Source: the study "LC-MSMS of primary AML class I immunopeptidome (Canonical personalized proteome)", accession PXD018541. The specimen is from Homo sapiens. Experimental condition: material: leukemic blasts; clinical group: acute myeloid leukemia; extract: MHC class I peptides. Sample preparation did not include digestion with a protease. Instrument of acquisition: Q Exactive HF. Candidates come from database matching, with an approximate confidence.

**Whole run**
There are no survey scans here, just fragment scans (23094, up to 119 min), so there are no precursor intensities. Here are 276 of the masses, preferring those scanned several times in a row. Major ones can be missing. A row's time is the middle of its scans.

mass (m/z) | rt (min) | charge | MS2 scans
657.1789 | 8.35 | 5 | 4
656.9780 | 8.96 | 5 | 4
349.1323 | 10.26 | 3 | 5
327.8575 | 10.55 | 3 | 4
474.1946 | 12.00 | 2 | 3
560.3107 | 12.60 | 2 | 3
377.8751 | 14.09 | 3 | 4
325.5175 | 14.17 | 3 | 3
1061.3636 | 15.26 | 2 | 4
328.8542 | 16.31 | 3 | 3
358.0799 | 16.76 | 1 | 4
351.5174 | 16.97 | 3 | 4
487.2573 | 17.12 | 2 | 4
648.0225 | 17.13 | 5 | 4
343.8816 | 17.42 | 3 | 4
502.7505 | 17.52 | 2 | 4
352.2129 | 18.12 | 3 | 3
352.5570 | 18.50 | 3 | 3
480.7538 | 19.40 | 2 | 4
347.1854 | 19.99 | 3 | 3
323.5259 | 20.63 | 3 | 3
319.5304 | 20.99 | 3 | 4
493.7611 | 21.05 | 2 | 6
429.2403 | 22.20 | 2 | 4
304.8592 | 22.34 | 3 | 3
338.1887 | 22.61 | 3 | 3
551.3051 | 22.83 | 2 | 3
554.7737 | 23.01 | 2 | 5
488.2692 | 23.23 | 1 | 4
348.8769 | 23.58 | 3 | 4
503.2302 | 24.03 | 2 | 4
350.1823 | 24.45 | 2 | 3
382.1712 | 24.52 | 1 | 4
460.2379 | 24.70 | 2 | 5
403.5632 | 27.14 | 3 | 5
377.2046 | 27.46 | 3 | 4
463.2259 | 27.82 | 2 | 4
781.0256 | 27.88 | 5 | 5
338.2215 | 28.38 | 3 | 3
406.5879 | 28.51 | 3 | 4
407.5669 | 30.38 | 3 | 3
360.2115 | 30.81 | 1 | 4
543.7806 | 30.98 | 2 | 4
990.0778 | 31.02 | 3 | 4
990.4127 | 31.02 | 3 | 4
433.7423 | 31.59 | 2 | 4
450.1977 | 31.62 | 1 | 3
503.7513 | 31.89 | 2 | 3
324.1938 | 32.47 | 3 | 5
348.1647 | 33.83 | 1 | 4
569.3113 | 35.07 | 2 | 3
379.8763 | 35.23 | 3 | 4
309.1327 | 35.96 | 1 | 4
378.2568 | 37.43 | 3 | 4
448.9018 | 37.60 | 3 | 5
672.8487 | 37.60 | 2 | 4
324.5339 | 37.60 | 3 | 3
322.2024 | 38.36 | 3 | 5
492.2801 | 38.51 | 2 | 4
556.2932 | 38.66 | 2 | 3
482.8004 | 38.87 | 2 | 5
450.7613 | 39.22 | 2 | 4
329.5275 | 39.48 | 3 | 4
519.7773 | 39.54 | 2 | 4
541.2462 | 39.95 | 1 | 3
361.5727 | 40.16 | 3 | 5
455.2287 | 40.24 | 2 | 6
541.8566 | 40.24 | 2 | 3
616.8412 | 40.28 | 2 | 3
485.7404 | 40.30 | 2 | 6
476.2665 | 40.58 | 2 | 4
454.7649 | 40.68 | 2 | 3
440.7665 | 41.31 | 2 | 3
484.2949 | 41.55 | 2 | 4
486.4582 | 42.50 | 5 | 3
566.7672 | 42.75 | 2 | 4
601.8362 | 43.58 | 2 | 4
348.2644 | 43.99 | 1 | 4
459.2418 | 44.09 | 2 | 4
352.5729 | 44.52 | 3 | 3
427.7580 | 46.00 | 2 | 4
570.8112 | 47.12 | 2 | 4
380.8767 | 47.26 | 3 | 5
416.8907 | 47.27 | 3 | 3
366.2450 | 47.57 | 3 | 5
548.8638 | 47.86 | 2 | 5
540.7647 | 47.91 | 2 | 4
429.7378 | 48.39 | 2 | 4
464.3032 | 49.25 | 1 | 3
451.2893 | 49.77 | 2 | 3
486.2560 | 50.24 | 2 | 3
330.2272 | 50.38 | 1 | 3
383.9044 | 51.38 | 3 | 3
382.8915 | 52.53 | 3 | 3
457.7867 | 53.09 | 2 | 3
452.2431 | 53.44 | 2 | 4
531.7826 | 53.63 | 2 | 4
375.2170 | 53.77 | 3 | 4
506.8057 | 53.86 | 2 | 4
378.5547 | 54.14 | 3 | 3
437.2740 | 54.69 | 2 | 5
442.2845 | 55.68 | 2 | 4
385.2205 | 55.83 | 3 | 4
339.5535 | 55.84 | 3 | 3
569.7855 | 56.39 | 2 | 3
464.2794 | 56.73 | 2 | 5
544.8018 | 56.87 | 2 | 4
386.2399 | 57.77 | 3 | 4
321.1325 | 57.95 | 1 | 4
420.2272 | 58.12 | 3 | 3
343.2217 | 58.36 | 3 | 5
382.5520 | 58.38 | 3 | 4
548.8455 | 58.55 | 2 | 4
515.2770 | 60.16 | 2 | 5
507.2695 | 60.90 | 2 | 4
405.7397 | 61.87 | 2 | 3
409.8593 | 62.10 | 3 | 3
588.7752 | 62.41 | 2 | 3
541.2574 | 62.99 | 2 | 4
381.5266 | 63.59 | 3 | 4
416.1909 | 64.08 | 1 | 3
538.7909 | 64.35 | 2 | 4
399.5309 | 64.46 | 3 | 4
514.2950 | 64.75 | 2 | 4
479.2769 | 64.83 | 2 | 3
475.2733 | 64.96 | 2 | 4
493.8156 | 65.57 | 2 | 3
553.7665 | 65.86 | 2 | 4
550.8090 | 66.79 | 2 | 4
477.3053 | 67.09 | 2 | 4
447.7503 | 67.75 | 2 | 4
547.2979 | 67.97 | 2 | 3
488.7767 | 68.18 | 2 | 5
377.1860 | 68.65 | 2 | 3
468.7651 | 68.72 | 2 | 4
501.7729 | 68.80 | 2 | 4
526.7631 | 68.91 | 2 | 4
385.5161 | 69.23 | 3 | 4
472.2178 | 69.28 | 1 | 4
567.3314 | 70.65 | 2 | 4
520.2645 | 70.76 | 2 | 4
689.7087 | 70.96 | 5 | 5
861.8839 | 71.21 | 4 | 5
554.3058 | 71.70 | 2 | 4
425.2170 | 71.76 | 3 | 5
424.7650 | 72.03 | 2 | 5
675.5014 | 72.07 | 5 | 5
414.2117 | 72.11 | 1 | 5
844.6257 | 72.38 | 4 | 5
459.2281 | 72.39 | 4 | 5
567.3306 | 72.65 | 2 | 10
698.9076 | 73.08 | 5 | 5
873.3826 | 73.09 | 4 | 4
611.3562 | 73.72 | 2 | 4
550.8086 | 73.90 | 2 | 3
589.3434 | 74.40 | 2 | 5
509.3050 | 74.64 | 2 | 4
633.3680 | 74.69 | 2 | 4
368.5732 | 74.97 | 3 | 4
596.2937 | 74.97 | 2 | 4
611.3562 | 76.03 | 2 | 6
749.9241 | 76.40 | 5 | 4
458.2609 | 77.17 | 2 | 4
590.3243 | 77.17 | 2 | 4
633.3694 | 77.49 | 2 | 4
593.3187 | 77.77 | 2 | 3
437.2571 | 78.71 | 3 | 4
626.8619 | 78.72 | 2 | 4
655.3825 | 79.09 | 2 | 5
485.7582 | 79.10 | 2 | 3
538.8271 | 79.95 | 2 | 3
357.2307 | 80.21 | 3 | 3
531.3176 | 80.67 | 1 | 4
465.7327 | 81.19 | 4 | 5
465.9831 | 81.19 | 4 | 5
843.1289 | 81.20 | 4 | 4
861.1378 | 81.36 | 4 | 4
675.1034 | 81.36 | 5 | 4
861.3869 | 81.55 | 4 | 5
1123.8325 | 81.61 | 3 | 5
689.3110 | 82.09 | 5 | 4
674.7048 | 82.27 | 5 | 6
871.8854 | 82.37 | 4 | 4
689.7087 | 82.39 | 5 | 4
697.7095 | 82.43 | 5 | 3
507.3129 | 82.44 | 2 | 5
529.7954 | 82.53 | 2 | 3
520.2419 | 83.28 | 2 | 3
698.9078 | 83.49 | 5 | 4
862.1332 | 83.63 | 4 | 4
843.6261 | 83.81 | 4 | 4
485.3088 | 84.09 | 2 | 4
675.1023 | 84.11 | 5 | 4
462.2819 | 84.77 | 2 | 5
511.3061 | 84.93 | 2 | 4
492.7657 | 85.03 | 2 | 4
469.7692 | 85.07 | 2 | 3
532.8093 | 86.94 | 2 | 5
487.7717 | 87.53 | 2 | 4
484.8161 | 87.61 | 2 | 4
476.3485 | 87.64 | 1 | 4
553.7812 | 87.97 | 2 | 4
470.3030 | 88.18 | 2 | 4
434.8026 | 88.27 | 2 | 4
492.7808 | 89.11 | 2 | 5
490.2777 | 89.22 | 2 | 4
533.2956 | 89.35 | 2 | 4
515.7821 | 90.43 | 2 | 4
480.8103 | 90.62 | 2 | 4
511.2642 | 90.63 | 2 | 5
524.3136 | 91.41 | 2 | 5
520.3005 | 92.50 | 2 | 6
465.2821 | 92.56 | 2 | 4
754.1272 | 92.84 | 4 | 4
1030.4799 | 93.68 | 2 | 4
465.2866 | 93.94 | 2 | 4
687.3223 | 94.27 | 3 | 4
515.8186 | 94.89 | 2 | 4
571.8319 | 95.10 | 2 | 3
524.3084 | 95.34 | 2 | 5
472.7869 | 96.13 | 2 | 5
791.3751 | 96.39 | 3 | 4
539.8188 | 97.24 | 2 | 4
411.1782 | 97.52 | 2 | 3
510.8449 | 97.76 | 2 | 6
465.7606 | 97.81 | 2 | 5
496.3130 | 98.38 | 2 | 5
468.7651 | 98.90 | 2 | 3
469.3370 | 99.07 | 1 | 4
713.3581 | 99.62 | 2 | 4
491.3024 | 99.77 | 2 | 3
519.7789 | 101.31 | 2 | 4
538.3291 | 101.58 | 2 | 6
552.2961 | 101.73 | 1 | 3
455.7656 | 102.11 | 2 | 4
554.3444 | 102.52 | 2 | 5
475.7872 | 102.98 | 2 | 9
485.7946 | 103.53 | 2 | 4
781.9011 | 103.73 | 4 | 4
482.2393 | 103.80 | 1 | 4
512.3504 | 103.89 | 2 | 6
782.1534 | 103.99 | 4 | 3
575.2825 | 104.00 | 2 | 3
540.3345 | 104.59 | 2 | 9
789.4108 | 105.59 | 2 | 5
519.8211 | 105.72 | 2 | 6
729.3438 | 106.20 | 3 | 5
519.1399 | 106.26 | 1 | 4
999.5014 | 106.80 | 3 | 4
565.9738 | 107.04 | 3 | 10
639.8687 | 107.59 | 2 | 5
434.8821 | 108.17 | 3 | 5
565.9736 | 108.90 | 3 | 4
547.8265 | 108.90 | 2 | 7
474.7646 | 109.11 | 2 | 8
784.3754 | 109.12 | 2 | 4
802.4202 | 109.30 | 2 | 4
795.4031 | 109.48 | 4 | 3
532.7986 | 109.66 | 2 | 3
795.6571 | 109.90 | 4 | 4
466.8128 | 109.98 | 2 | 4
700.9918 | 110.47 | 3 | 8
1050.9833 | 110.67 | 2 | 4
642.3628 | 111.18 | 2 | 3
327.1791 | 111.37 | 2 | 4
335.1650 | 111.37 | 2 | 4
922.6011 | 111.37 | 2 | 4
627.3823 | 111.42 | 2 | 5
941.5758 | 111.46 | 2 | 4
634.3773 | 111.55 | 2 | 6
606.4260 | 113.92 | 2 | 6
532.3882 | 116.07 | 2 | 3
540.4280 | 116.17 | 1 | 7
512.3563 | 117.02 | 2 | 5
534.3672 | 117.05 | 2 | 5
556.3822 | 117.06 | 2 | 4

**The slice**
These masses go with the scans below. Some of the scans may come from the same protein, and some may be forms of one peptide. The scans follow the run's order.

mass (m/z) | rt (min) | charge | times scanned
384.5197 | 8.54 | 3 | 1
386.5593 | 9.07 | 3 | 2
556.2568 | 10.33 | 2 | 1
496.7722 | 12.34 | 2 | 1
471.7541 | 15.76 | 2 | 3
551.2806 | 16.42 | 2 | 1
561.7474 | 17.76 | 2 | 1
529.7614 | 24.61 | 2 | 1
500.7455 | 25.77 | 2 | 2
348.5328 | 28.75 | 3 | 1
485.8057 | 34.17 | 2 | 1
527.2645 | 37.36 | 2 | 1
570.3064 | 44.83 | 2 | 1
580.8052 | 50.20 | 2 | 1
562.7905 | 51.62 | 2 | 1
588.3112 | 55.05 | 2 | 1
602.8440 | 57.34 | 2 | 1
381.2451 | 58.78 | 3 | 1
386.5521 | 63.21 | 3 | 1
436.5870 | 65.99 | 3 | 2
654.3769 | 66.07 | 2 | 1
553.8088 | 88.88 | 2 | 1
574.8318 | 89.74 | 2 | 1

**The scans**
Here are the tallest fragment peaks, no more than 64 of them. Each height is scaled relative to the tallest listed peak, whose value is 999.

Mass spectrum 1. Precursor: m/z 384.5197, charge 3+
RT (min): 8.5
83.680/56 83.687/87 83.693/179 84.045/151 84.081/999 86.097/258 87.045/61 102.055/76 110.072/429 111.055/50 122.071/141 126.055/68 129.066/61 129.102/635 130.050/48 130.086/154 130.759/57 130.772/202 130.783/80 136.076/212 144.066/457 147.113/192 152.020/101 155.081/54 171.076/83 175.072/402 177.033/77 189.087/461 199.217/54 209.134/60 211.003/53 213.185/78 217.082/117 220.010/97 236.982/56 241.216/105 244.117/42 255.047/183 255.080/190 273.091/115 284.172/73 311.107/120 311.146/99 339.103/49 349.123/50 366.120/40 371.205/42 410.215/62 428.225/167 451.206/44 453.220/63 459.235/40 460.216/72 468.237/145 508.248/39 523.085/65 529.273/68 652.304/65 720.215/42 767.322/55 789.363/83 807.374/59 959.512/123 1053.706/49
Interpretation: DTSRYTGSHK, 99%
Fragment assignments: 147.113: y1, 284.172: y2, 371.205: y3, 428.225: y4, 529.273: y5, 468.237: y8++, 217.082: b2, 460.216: b4, 129.102: y1-H2O, 130.086: y1-NH3, 410.215: y4-H2O, 459.235: y8-H2O++, 189.087: a2, 508.248: internal-TSRY, 84.081: immonium K-NH3, 110.072: immonium H, 136.076: immonium Y

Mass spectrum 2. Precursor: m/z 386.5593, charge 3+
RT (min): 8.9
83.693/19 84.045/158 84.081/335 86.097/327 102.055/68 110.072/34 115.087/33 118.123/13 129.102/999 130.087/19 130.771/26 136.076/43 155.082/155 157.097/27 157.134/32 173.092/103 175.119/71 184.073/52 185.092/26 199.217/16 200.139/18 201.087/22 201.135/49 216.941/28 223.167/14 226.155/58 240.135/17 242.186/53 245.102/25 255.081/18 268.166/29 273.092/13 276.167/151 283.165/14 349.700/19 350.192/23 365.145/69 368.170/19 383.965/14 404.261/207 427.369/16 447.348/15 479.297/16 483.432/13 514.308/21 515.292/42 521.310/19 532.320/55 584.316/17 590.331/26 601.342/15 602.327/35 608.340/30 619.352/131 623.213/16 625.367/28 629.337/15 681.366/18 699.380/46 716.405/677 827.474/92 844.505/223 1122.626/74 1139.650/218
Interpretation: EAIKPSQKTR, 99%
Fragment assignments: 175.119: y1, 276.167: y2, 404.261: y3, 532.320: y4, 619.352: y5, 716.405: y6, 844.505: y7, 479.297: y8++, 201.087: b2, 514.308: y4-H2O, 515.292: y4-NH3, 601.342: y5-H2O, 602.327: y5-NH3, 699.380: y6-NH3, 349.700: y6-H2O++, 350.192: y6-NH3++, 827.474: y7-NH3, 521.310: b5-H2O, 608.340: b6-H2O, 102.055: a1, 173.092: a2, 157.097: internal-PS-CO, 185.092: internal-PS, 226.155: internal-KP, 242.186: internal-IK, 84.045: immonium E-H2O, 84.081: immonium K-NH3, 86.097: immonium L/I

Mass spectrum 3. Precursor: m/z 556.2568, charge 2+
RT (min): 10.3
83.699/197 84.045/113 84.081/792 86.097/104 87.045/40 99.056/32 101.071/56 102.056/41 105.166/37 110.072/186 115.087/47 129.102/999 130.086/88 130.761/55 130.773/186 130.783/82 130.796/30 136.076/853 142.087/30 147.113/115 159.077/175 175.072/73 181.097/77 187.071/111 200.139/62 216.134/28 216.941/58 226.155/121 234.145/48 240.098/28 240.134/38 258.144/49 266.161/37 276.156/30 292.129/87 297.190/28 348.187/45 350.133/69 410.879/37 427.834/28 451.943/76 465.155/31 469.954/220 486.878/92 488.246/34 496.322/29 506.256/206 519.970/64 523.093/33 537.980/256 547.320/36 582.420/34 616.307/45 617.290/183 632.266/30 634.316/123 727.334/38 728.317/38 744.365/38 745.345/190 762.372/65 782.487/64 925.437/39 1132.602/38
Interpretation: DAYQQGTNSK, 99%
Fragment assignments: 147.113: y1, 234.145: y2, 348.187: y3, 506.256: y5, 634.316: y6, 762.372: y7, 925.437: y8, 187.071: b2, 350.133: b3, 129.102: y1-H2O, 130.086: y1-NH3, 216.134: y2-H2O, 488.246: y5-H2O, 616.307: y6-H2O, 617.290: y6-NH3, 744.365: y7-H2O, 745.345: y7-NH3, 159.077: a2, 84.045: immonium Q-NH3, 84.081: immonium K-NH3, 101.071: immonium Q, 136.076: immonium Y

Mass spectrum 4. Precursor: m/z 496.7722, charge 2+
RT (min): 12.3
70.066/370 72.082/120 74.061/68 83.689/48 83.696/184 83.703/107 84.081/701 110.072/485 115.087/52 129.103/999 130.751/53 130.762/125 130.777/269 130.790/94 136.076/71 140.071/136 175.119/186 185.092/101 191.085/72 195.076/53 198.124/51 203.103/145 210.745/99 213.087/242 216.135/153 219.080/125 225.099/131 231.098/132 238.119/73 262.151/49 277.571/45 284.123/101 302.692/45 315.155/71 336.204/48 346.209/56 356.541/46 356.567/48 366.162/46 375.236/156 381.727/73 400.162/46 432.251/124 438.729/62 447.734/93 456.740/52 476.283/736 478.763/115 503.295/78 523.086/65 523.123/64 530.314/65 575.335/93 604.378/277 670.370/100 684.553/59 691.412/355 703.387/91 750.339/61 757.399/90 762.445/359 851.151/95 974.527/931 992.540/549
Interpretation: ETASKTLSR, 99%
Fragment assignments: 175.119: y1, 262.151: y2, 375.236: y3, 476.283: y4, 604.378: y5, 302.692: y5++, 691.412: y6, 346.209: y6++, 762.445: y7, 381.727: y7++, 432.251: y8++, 231.098: b2, 213.087: b2-H2O, 284.123: b3-H2O, 203.103: a2, 992.540: p, 74.061: immonium T, 84.081: immonium K-NH3

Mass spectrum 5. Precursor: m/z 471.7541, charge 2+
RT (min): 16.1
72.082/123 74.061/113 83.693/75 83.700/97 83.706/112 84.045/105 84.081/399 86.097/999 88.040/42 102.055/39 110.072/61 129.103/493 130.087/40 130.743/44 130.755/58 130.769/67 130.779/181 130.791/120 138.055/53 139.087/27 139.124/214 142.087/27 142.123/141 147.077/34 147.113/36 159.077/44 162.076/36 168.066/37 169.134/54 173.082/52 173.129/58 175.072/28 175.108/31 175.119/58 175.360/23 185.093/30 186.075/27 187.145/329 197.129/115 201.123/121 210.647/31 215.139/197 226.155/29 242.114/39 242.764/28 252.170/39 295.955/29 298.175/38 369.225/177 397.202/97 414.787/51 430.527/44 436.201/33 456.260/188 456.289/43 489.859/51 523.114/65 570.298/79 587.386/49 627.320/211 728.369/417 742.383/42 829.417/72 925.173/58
Interpretation: ITTGNSPPR, 99%
Fragment assignments: 175.119: y1, 369.225: y3, 456.260: y4, 570.298: y5, 627.320: y6, 728.369: y7, 829.417: y8, 215.139: b2, 197.129: b2-H2O, 298.175: b3-H2O, 187.145: a2, 159.077: internal-TG, 185.093: internal-SP, 74.061: immonium T, 86.097: immonium L/I

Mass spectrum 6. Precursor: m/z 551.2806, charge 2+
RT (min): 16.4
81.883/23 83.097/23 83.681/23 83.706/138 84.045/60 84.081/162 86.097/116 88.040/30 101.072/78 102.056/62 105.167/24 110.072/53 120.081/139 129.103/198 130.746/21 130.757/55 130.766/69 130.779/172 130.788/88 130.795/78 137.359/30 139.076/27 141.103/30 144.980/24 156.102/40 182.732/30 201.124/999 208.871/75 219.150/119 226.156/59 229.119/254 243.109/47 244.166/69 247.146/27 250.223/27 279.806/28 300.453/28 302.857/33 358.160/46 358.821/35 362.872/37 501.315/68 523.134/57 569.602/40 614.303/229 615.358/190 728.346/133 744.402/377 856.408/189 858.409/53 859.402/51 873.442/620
Interpretation: DIEENTRPK, 99%
Fragment assignments: 244.166: y2, 501.315: y4, 615.358: y5, 744.402: y6, 873.442: y7, 229.119: b2, 358.160: b3, 129.103: y1-H2O, 226.156: y2-H2O, 88.040: a1, 201.124: a2, 84.045: immonium E-H2O, 84.081: immonium K-NH3, 86.097: immonium L/I, 102.056: immonium E

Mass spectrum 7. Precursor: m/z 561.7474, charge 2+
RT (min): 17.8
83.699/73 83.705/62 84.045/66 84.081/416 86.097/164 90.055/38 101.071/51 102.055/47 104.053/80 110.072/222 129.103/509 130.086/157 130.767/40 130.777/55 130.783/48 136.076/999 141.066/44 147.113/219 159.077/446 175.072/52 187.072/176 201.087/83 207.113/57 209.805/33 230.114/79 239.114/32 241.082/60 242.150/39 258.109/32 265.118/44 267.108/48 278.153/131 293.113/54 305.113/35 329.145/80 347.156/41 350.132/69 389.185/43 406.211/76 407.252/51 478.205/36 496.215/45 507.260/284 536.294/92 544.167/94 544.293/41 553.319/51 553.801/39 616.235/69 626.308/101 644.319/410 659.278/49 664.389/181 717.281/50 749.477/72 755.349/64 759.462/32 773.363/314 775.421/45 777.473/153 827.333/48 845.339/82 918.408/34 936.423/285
Interpretation: DAYEHTQMK, 99%
Fragment assignments: 147.113: y1, 278.153: y2, 406.211: y3, 507.260: y4, 644.319: y5, 773.363: y6, 936.423: y7, 187.072: b2, 350.132: b3, 616.235: b5, 717.281: b6, 845.339: b7, 129.103: y1-H2O, 130.086: y1-NH3, 389.185: y3-NH3, 626.308: y5-H2O, 755.349: y6-H2O, 918.408: y7-H2O, 827.333: b7-H2O, 159.077: a2, 230.114: internal-TQ, 239.114: internal-HT, 265.118: internal-YE-CO, 267.108: internal-EH, 293.113: internal-YE, 496.215: internal-EHTQ, 84.045: immonium E-H2O, 84.081: immonium K-NH3, 101.071: immonium Q, 102.055: immonium E, 104.053: immonium M, 110.072: immonium H, 136.076: immonium Y

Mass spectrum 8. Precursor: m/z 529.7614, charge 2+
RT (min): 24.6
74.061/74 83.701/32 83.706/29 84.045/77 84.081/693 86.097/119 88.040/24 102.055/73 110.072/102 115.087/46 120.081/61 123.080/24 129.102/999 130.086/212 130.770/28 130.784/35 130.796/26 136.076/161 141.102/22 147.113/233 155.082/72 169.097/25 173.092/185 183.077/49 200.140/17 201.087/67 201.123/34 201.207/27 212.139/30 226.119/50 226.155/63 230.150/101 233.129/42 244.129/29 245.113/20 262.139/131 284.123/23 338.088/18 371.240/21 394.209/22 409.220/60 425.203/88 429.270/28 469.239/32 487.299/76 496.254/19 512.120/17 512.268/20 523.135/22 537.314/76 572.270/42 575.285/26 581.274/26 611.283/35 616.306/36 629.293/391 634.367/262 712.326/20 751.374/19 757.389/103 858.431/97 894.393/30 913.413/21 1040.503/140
Interpretation: EATKGFYDK, 99%
Fragment assignments: 147.113: y1, 262.139: y2, 425.203: y3, 572.270: y4, 629.293: y5, 757.389: y6, 858.431: y7, 201.087: b2, 244.129: b5++, 129.102: y1-H2O, 130.086: y1-NH3, 245.113: y2-NH3, 611.283: y5-H2O, 183.077: b2-H2O, 284.123: b3-H2O, 469.239: b5-H2O, 616.306: b6-H2O, 894.393: b8-H2O, 102.055: a1, 173.092: a2, 496.254: internal-KGFY, 74.061: immonium T, 84.045: immonium E-H2O, 84.081: immonium K-NH3, 88.040: immonium D, 120.081: immonium F, 136.076: immonium Y

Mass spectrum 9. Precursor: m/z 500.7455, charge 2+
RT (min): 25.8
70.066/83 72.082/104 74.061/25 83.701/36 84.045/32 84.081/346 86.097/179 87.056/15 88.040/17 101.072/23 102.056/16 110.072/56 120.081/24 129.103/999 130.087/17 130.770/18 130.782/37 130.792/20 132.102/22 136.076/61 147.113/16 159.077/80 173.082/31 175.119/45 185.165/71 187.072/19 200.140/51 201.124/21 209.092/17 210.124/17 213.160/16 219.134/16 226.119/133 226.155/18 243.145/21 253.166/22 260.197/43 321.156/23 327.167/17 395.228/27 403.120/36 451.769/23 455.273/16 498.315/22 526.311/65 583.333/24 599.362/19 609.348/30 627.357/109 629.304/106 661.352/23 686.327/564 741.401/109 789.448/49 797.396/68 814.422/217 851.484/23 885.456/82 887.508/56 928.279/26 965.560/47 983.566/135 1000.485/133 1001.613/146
Interpretation: DAKGGSFYR, 99%
Fragment assignments: 175.119: y1, 629.304: y5, 686.327: y6, 814.422: y7, 885.456: y8, 187.072: b2, 321.156: y2-NH3, 797.396: y7-NH3, 88.040: a1, 159.077: a2, 1000.485: p, 243.145: internal-KGG, 84.081: immonium K-NH3, 120.081: immonium F, 136.076: immonium Y

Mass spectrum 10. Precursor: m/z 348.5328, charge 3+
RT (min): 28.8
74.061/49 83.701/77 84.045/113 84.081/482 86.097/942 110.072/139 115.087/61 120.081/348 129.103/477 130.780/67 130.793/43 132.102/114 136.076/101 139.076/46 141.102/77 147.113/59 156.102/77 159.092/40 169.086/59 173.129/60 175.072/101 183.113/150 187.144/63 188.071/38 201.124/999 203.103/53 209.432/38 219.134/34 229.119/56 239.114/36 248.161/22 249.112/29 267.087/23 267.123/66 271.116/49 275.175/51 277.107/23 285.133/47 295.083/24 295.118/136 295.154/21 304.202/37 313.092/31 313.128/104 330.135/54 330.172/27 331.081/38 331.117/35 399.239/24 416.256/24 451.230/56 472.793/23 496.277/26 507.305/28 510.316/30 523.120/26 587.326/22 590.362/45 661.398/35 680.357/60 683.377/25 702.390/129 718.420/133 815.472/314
Interpretation: DLPQRKSSL, 98%
Fragment assignments: 132.102: y1, 219.134: y2, 590.362: y5, 718.420: y6, 815.472: y7, 229.119: b2, 399.239: y7-H2O++, 201.124: a2, 510.316: internal-PQRK, 84.045: immonium Q-NH3, 84.081: immonium K-NH3, 86.097: immonium L/I

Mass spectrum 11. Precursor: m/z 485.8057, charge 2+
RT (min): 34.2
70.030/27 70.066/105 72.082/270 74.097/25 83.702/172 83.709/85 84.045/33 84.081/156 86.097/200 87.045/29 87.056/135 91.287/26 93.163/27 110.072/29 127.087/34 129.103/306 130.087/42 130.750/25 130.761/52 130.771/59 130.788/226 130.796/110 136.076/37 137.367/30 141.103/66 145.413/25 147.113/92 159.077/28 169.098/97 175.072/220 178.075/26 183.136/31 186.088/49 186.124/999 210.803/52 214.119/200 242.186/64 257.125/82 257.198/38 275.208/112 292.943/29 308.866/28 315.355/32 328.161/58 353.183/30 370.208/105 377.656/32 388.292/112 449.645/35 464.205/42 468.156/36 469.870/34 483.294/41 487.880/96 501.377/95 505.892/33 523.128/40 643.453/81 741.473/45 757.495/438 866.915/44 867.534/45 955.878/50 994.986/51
Interpretation: NVNAAILKK, 99%
Fragment assignments: 147.113: y1, 275.208: y2, 388.292: y3, 501.377: y4, 643.453: y6, 757.495: y7, 214.119: b2, 328.161: b3, 129.103: y1-H2O, 130.087: y1-NH3, 257.198: y2-H2O, 87.056: a1, 186.124: a2, 186.088: internal-NA, 242.186: internal-LK, 257.125: internal-NAA, 370.208: internal-NAAI, 72.082: immonium V, 84.081: immonium K-NH3, 86.097: immonium L/I

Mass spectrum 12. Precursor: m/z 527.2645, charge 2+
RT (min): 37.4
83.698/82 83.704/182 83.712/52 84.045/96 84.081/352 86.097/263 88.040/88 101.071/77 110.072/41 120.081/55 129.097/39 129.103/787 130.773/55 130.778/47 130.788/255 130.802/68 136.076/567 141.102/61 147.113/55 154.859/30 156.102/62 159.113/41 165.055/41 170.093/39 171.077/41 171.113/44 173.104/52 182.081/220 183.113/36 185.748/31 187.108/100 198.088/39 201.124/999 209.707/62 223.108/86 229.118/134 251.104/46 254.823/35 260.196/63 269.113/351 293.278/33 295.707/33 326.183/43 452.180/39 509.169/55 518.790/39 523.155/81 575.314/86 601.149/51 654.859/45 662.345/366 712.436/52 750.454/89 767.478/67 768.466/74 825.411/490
Interpretation: DIYSNSNLK, 98%
Fragment assignments: 147.113: y1, 260.196: y2, 575.314: y5, 662.345: y6, 825.411: y7, 229.118: b2, 129.103: y1-H2O, 88.040: a1, 201.124: a2, 223.108: internal-YS-CO, 251.104: internal-YS, 452.180: internal-YSNS, 84.081: immonium K-NH3, 86.097: immonium L/I, 136.076: immonium Y

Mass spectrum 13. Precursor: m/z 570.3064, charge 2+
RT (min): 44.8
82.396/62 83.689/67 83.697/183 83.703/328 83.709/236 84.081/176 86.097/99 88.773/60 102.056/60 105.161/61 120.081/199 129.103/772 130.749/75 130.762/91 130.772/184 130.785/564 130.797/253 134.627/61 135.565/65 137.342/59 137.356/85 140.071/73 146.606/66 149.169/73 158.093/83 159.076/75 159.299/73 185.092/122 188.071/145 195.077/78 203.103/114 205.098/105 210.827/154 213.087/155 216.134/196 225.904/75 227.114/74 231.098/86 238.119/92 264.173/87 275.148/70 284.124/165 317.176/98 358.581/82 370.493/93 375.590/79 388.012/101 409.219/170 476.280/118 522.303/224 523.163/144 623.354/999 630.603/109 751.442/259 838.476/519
Relative to scan 4, this peptide measures about 147.07 Da heavier. The peaks in common include scan 4's b2. Shifted by that mass: scan 4's y2 to 409.219 (y3 here), y3 to 522.303 (y4 here), y4 to 623.354 (y5 here), y5 to 751.442 (y6 here), y6 to 838.476 (y7 here).
Interpretation: ETASKTLSRF, 99%
Fragment assignments: 409.219: y3, 522.303: y4, 623.354: y5, 751.442: y6, 838.476: y7, 231.098: b2, 213.087: b2-H2O, 284.124: b3-H2O, 102.056: a1, 203.103: a2, 84.081: immonium K-NH3, 86.097: immonium L/I, 120.081: immonium F

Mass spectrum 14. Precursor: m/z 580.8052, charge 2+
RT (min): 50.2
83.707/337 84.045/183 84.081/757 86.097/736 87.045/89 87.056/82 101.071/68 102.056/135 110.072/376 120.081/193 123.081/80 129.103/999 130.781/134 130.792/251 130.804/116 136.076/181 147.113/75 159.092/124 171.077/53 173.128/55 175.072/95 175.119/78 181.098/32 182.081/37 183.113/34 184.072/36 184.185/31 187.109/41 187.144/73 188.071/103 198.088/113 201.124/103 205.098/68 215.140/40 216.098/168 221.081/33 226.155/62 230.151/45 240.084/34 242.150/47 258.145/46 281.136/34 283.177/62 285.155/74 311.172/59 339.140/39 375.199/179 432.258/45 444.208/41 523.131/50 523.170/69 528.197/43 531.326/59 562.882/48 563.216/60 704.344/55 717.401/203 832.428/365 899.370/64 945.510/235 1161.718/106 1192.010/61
Interpretation: NTIDWVREK, 99%
Fragment assignments: 147.113: y1, 432.258: y3, 531.326: y4, 717.401: y5, 832.428: y6, 945.510: y7, 216.098: b2, 444.208: b4, 129.103: y1-H2O, 258.145: y2-H2O, 198.088: b2-H2O, 311.172: b3-H2O, 87.056: a1, 84.045: immonium E-H2O, 84.081: immonium K-NH3, 86.097: immonium L/I, 102.056: immonium E, 159.092: immonium W

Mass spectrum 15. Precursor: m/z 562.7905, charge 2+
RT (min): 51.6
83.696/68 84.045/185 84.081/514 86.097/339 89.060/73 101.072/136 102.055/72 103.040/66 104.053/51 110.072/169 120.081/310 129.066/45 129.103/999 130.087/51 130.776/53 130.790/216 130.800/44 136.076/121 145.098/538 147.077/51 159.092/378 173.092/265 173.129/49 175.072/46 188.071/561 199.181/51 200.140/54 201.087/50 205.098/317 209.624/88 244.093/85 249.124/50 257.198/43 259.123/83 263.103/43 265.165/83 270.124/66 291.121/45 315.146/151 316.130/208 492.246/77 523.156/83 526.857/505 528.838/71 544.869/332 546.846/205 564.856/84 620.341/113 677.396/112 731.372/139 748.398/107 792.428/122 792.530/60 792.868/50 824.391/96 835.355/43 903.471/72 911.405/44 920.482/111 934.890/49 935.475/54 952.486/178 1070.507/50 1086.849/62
Interpretation: TAKKTFDQW, 99%
Fragment assignments: 205.098: y1, 824.391: y6, 952.486: y7, 173.092: b2, 677.396: b6, 792.428: b7, 920.482: b8, 315.146: y2-H2O, 316.130: y2-NH3, 935.475: y7-NH3, 145.098: a2, 492.246: internal-KTFD, 84.045: immonium Q-NH3, 84.081: immonium K-NH3, 101.072: immonium Q, 120.081: immonium F, 159.092: immonium W

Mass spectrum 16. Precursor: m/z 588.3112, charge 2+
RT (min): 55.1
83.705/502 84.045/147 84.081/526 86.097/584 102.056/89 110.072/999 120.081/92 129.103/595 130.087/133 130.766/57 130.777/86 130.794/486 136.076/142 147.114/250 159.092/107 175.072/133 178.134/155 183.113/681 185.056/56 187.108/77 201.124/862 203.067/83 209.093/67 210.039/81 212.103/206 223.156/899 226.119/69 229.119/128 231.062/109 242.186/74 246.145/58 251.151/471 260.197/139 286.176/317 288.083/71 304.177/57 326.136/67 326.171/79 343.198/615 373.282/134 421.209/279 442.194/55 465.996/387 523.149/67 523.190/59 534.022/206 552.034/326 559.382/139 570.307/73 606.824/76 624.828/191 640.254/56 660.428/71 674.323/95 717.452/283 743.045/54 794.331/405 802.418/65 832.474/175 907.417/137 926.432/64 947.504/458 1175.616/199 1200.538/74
Interpretation: EVDDGTSVLLK, 99%
Fragment assignments: 147.114: y1, 260.197: y2, 373.282: y3, 559.382: y5, 660.428: y6, 717.452: y7, 832.474: y8, 947.504: y9, 229.119: b2, 129.103: y1-H2O, 130.087: y1-NH3, 242.186: y2-H2O, 326.136: b3-H2O, 102.056: a1, 201.124: a2, 1175.616: p, 288.083: internal-DDG, 84.045: immonium E-H2O, 84.081: immonium K-NH3, 86.097: immonium L/I

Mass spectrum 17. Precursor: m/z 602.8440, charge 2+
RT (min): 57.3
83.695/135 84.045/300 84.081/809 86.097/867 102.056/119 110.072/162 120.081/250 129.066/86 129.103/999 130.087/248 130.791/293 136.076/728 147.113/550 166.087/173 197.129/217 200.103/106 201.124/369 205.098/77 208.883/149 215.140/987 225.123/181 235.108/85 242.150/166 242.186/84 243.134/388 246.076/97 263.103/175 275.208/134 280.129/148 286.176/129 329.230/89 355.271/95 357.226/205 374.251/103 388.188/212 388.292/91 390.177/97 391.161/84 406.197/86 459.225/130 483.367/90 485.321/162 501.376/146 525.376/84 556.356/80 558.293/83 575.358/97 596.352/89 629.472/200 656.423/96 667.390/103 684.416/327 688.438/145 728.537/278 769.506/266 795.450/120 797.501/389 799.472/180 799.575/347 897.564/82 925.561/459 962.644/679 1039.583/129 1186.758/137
Interpretation: RSIKAQLQNF, 99%
Fragment assignments: 166.087: y1, 280.129: y2, 357.226: b3, 485.321: b4, 556.356: b5, 684.416: b6, 797.501: b7, 925.561: b8, 263.103: y2-NH3, 390.177: y3-H2O, 391.161: y3-NH3, 667.390: b6-NH3, 329.230: a3, 656.423: a6, 769.506: a7, 897.564: a8, 84.045: immonium Q-NH3, 84.081: immonium K-NH3, 86.097: immonium L/I, 120.081: immonium F

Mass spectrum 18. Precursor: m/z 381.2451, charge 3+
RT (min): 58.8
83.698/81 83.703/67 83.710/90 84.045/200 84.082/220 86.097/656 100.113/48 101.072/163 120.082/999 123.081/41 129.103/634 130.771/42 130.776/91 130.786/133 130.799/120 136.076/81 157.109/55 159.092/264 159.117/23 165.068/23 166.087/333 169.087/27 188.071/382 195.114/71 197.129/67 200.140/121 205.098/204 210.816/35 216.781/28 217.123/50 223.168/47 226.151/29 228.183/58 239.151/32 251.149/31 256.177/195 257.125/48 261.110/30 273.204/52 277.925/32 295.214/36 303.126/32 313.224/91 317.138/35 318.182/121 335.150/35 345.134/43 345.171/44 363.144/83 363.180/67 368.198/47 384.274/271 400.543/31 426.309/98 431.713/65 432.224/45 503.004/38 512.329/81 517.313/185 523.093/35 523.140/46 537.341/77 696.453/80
Interpretation: RVKQIAKLW, 99%
Fragment assignments: 205.098: y1, 318.182: y2, 517.313: y4, 256.177: b2, 384.274: b3, 512.329: b4, 696.453: b6, 239.151: b2-NH3, 228.183: a2, 313.224: internal-IAK, 426.309: internal-IAKL, 84.045: immonium Q-NH3, 84.082: immonium K-NH3, 86.097: immonium L/I, 101.072: immonium Q, 159.092: immonium W

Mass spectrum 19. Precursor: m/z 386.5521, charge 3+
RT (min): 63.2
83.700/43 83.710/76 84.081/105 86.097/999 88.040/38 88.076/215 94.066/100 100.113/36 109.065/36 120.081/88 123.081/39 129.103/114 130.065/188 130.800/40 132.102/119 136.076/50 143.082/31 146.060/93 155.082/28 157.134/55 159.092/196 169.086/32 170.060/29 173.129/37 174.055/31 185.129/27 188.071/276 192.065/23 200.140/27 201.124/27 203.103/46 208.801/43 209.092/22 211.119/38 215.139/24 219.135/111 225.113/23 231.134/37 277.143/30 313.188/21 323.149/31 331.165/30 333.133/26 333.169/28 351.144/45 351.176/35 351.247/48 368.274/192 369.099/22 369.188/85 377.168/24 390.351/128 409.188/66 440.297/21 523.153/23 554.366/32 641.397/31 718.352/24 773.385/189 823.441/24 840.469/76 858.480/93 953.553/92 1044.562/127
Interpretation: LARVLREDW, 90%
Fragment assignments: 718.352: y5, 1044.562: y8, 185.129: b2, 440.297: b4, 953.553: b8, 157.134: a2, 86.097: immonium L/I, 88.040: immonium D, 159.092: immonium W

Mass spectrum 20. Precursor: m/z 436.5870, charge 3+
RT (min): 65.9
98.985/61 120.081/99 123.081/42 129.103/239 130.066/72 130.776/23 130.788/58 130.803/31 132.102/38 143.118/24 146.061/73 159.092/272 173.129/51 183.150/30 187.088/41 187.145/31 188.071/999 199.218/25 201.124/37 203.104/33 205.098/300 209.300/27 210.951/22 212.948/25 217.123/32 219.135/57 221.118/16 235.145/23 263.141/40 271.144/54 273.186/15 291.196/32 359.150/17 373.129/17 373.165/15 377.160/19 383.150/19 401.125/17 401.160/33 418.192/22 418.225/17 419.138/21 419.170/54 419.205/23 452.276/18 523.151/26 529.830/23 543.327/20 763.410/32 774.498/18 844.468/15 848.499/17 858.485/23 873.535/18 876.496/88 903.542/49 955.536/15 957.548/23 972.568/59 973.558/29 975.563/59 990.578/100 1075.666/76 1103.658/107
Interpretation: KVKRYVESLW, 90%
Fragment assignments: 205.098: y1, 774.498: b6, 903.542: b7, 452.276: b7++, 990.578: b8, 1103.658: b9, 187.088: y1-H2O, 972.568: b8-H2O, 973.558: b8-NH3, 543.327: b9-H2O++, 1075.666: a9, 159.092: immonium W

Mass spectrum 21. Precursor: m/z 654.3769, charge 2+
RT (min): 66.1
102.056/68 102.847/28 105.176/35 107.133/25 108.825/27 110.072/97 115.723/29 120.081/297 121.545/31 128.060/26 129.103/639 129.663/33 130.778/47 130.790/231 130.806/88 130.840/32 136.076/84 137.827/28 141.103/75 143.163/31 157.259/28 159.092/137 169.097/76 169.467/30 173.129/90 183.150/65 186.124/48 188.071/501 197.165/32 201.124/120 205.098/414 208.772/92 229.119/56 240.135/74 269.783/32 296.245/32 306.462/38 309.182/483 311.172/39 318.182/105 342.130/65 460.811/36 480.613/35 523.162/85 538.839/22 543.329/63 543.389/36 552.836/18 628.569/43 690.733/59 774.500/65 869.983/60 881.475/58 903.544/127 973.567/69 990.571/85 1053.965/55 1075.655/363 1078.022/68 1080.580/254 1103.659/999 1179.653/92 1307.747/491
The same neutral mass as scan 20, at another charge and at about the same time. Shared peaks include scan 20's b6, b7, b8, b9 and y1.
Interpretation: KVKRYVESLW, 99%
Fragment assignments: 205.098: y1, 318.182: y2, 1080.580: y8, 1179.653: y9, 774.500: b6, 903.544: b7, 990.571: b8, 1103.659: b9, 543.329: b9-H2O++, 1307.747: p, 102.056: immonium E, 136.076: immonium Y, 159.092: immonium W

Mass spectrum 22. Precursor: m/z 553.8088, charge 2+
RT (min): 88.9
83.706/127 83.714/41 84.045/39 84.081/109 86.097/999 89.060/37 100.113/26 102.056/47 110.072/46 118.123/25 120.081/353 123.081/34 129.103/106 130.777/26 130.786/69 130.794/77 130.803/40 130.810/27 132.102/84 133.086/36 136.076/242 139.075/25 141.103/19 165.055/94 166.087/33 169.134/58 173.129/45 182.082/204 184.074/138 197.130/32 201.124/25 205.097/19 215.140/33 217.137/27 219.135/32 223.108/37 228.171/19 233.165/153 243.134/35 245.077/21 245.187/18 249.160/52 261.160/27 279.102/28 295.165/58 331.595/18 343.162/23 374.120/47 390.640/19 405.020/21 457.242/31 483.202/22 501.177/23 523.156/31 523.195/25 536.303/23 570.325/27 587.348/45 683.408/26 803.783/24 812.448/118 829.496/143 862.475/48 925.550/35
Interpretation: KVNDILELY, 95%
Fragment assignments: 182.082: y1, 295.165: y2, 228.171: b2, 457.242: b4, 570.325: b5, 683.408: b6, 812.448: b7, 343.162: internal-NDI, 84.045: immonium E-H2O, 84.081: immonium K-NH3, 86.097: immonium L/I, 102.056: immonium E, 136.076: immonium Y

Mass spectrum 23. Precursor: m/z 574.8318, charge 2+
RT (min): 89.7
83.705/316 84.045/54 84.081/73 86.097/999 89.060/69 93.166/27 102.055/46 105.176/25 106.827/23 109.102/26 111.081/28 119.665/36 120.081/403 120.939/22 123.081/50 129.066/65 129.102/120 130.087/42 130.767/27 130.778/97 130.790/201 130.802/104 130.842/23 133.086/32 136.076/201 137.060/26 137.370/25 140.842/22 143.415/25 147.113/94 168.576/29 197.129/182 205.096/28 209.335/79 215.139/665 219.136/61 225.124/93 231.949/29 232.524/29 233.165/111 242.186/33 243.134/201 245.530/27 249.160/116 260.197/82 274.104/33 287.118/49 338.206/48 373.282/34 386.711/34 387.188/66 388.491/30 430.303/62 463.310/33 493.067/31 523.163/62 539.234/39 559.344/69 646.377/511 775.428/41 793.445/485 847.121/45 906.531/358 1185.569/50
Interpretation: EILFSEGLIK, 99%
Fragment assignments: 147.113: y1, 260.197: y2, 373.282: y3, 430.303: y4, 559.344: y5, 646.377: y6, 793.445: y7, 906.531: y8, 243.134: b2, 129.102: y1-H2O, 130.087: y1-NH3, 242.186: y2-H2O, 225.124: b2-H2O, 338.206: b3-H2O, 102.055: a1, 215.139: a2, 274.104: internal-SEG, 387.188: internal-SEGL, 84.045: immonium E-H2O, 84.081: immonium K-NH3, 86.097: immonium L/I, 120.081: immonium F

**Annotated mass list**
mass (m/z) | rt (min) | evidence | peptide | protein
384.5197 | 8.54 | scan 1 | DTSRYTGSHK | TPPP3
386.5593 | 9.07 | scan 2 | EAIKPSQKTR | WASHC2A (or a close relative)
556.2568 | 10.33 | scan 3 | DAYQQGTNSK | GUCY1A1
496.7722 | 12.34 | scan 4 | ETASKTLSR | RNF213
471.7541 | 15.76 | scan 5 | ITTGNSPPR | RPA1
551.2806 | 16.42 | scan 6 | DIEENTRPK | WASHC2A (or a close relative)
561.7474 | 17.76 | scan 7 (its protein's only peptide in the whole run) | DAYEHTQMK | BCAP29 (rests on one peptide)
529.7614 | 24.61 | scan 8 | EATKGFYDK | DDX3X
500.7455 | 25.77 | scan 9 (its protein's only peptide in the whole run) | DAKGGSFYR | MIB1 (rests on one peptide)
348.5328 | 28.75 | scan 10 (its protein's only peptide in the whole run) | DLPQRKSSL | ENSA (rests on one peptide)
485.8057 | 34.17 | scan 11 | NVNAAILKK | SKP1
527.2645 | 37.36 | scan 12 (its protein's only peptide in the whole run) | DIYSNSNLK | LZTR1 (rests on one peptide)
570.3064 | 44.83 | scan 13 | ETASKTLSRF | RNF213
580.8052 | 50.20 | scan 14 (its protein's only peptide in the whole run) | NTIDWVREK | CLCN5 (rests on one peptide)
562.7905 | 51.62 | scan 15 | TAKKTFDQW | OPA1
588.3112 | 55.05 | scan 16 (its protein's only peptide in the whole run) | EVDDGTSVLLK | GINS1 (rests on one peptide)
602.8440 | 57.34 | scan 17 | RSIKAQLQNF | ACAP2
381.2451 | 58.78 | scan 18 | RVKQIAKLW | KMT2C
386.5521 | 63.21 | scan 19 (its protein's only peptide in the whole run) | LARVLREDW | KIFAP3 (rests on one peptide)
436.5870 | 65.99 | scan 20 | KVKRYVESLW | PLA2G4A
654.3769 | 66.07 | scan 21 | KVKRYVESLW | PLA2G4A
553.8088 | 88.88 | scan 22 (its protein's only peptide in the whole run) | KVNDILELY | MCMBP (rests on one peptide)
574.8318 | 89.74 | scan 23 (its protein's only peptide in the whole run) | EILFSEGLIK | MTREX (rests on one peptide)

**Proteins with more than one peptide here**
- Scans 2 and 6: 2 peptides of WASH complex subunit 2A (WASHC2A, Q641Q2). These scans cover residues 274-282 and 1243-1252 of its 1341 residues. Each could also come from a close relative.
- Scans 4 and 13: 2 peptides of E3 ubiquitin-protein ligase RNF213 (RNF213, Q63HN8). These scans cover residues 3983-3992 of its 5207 residues.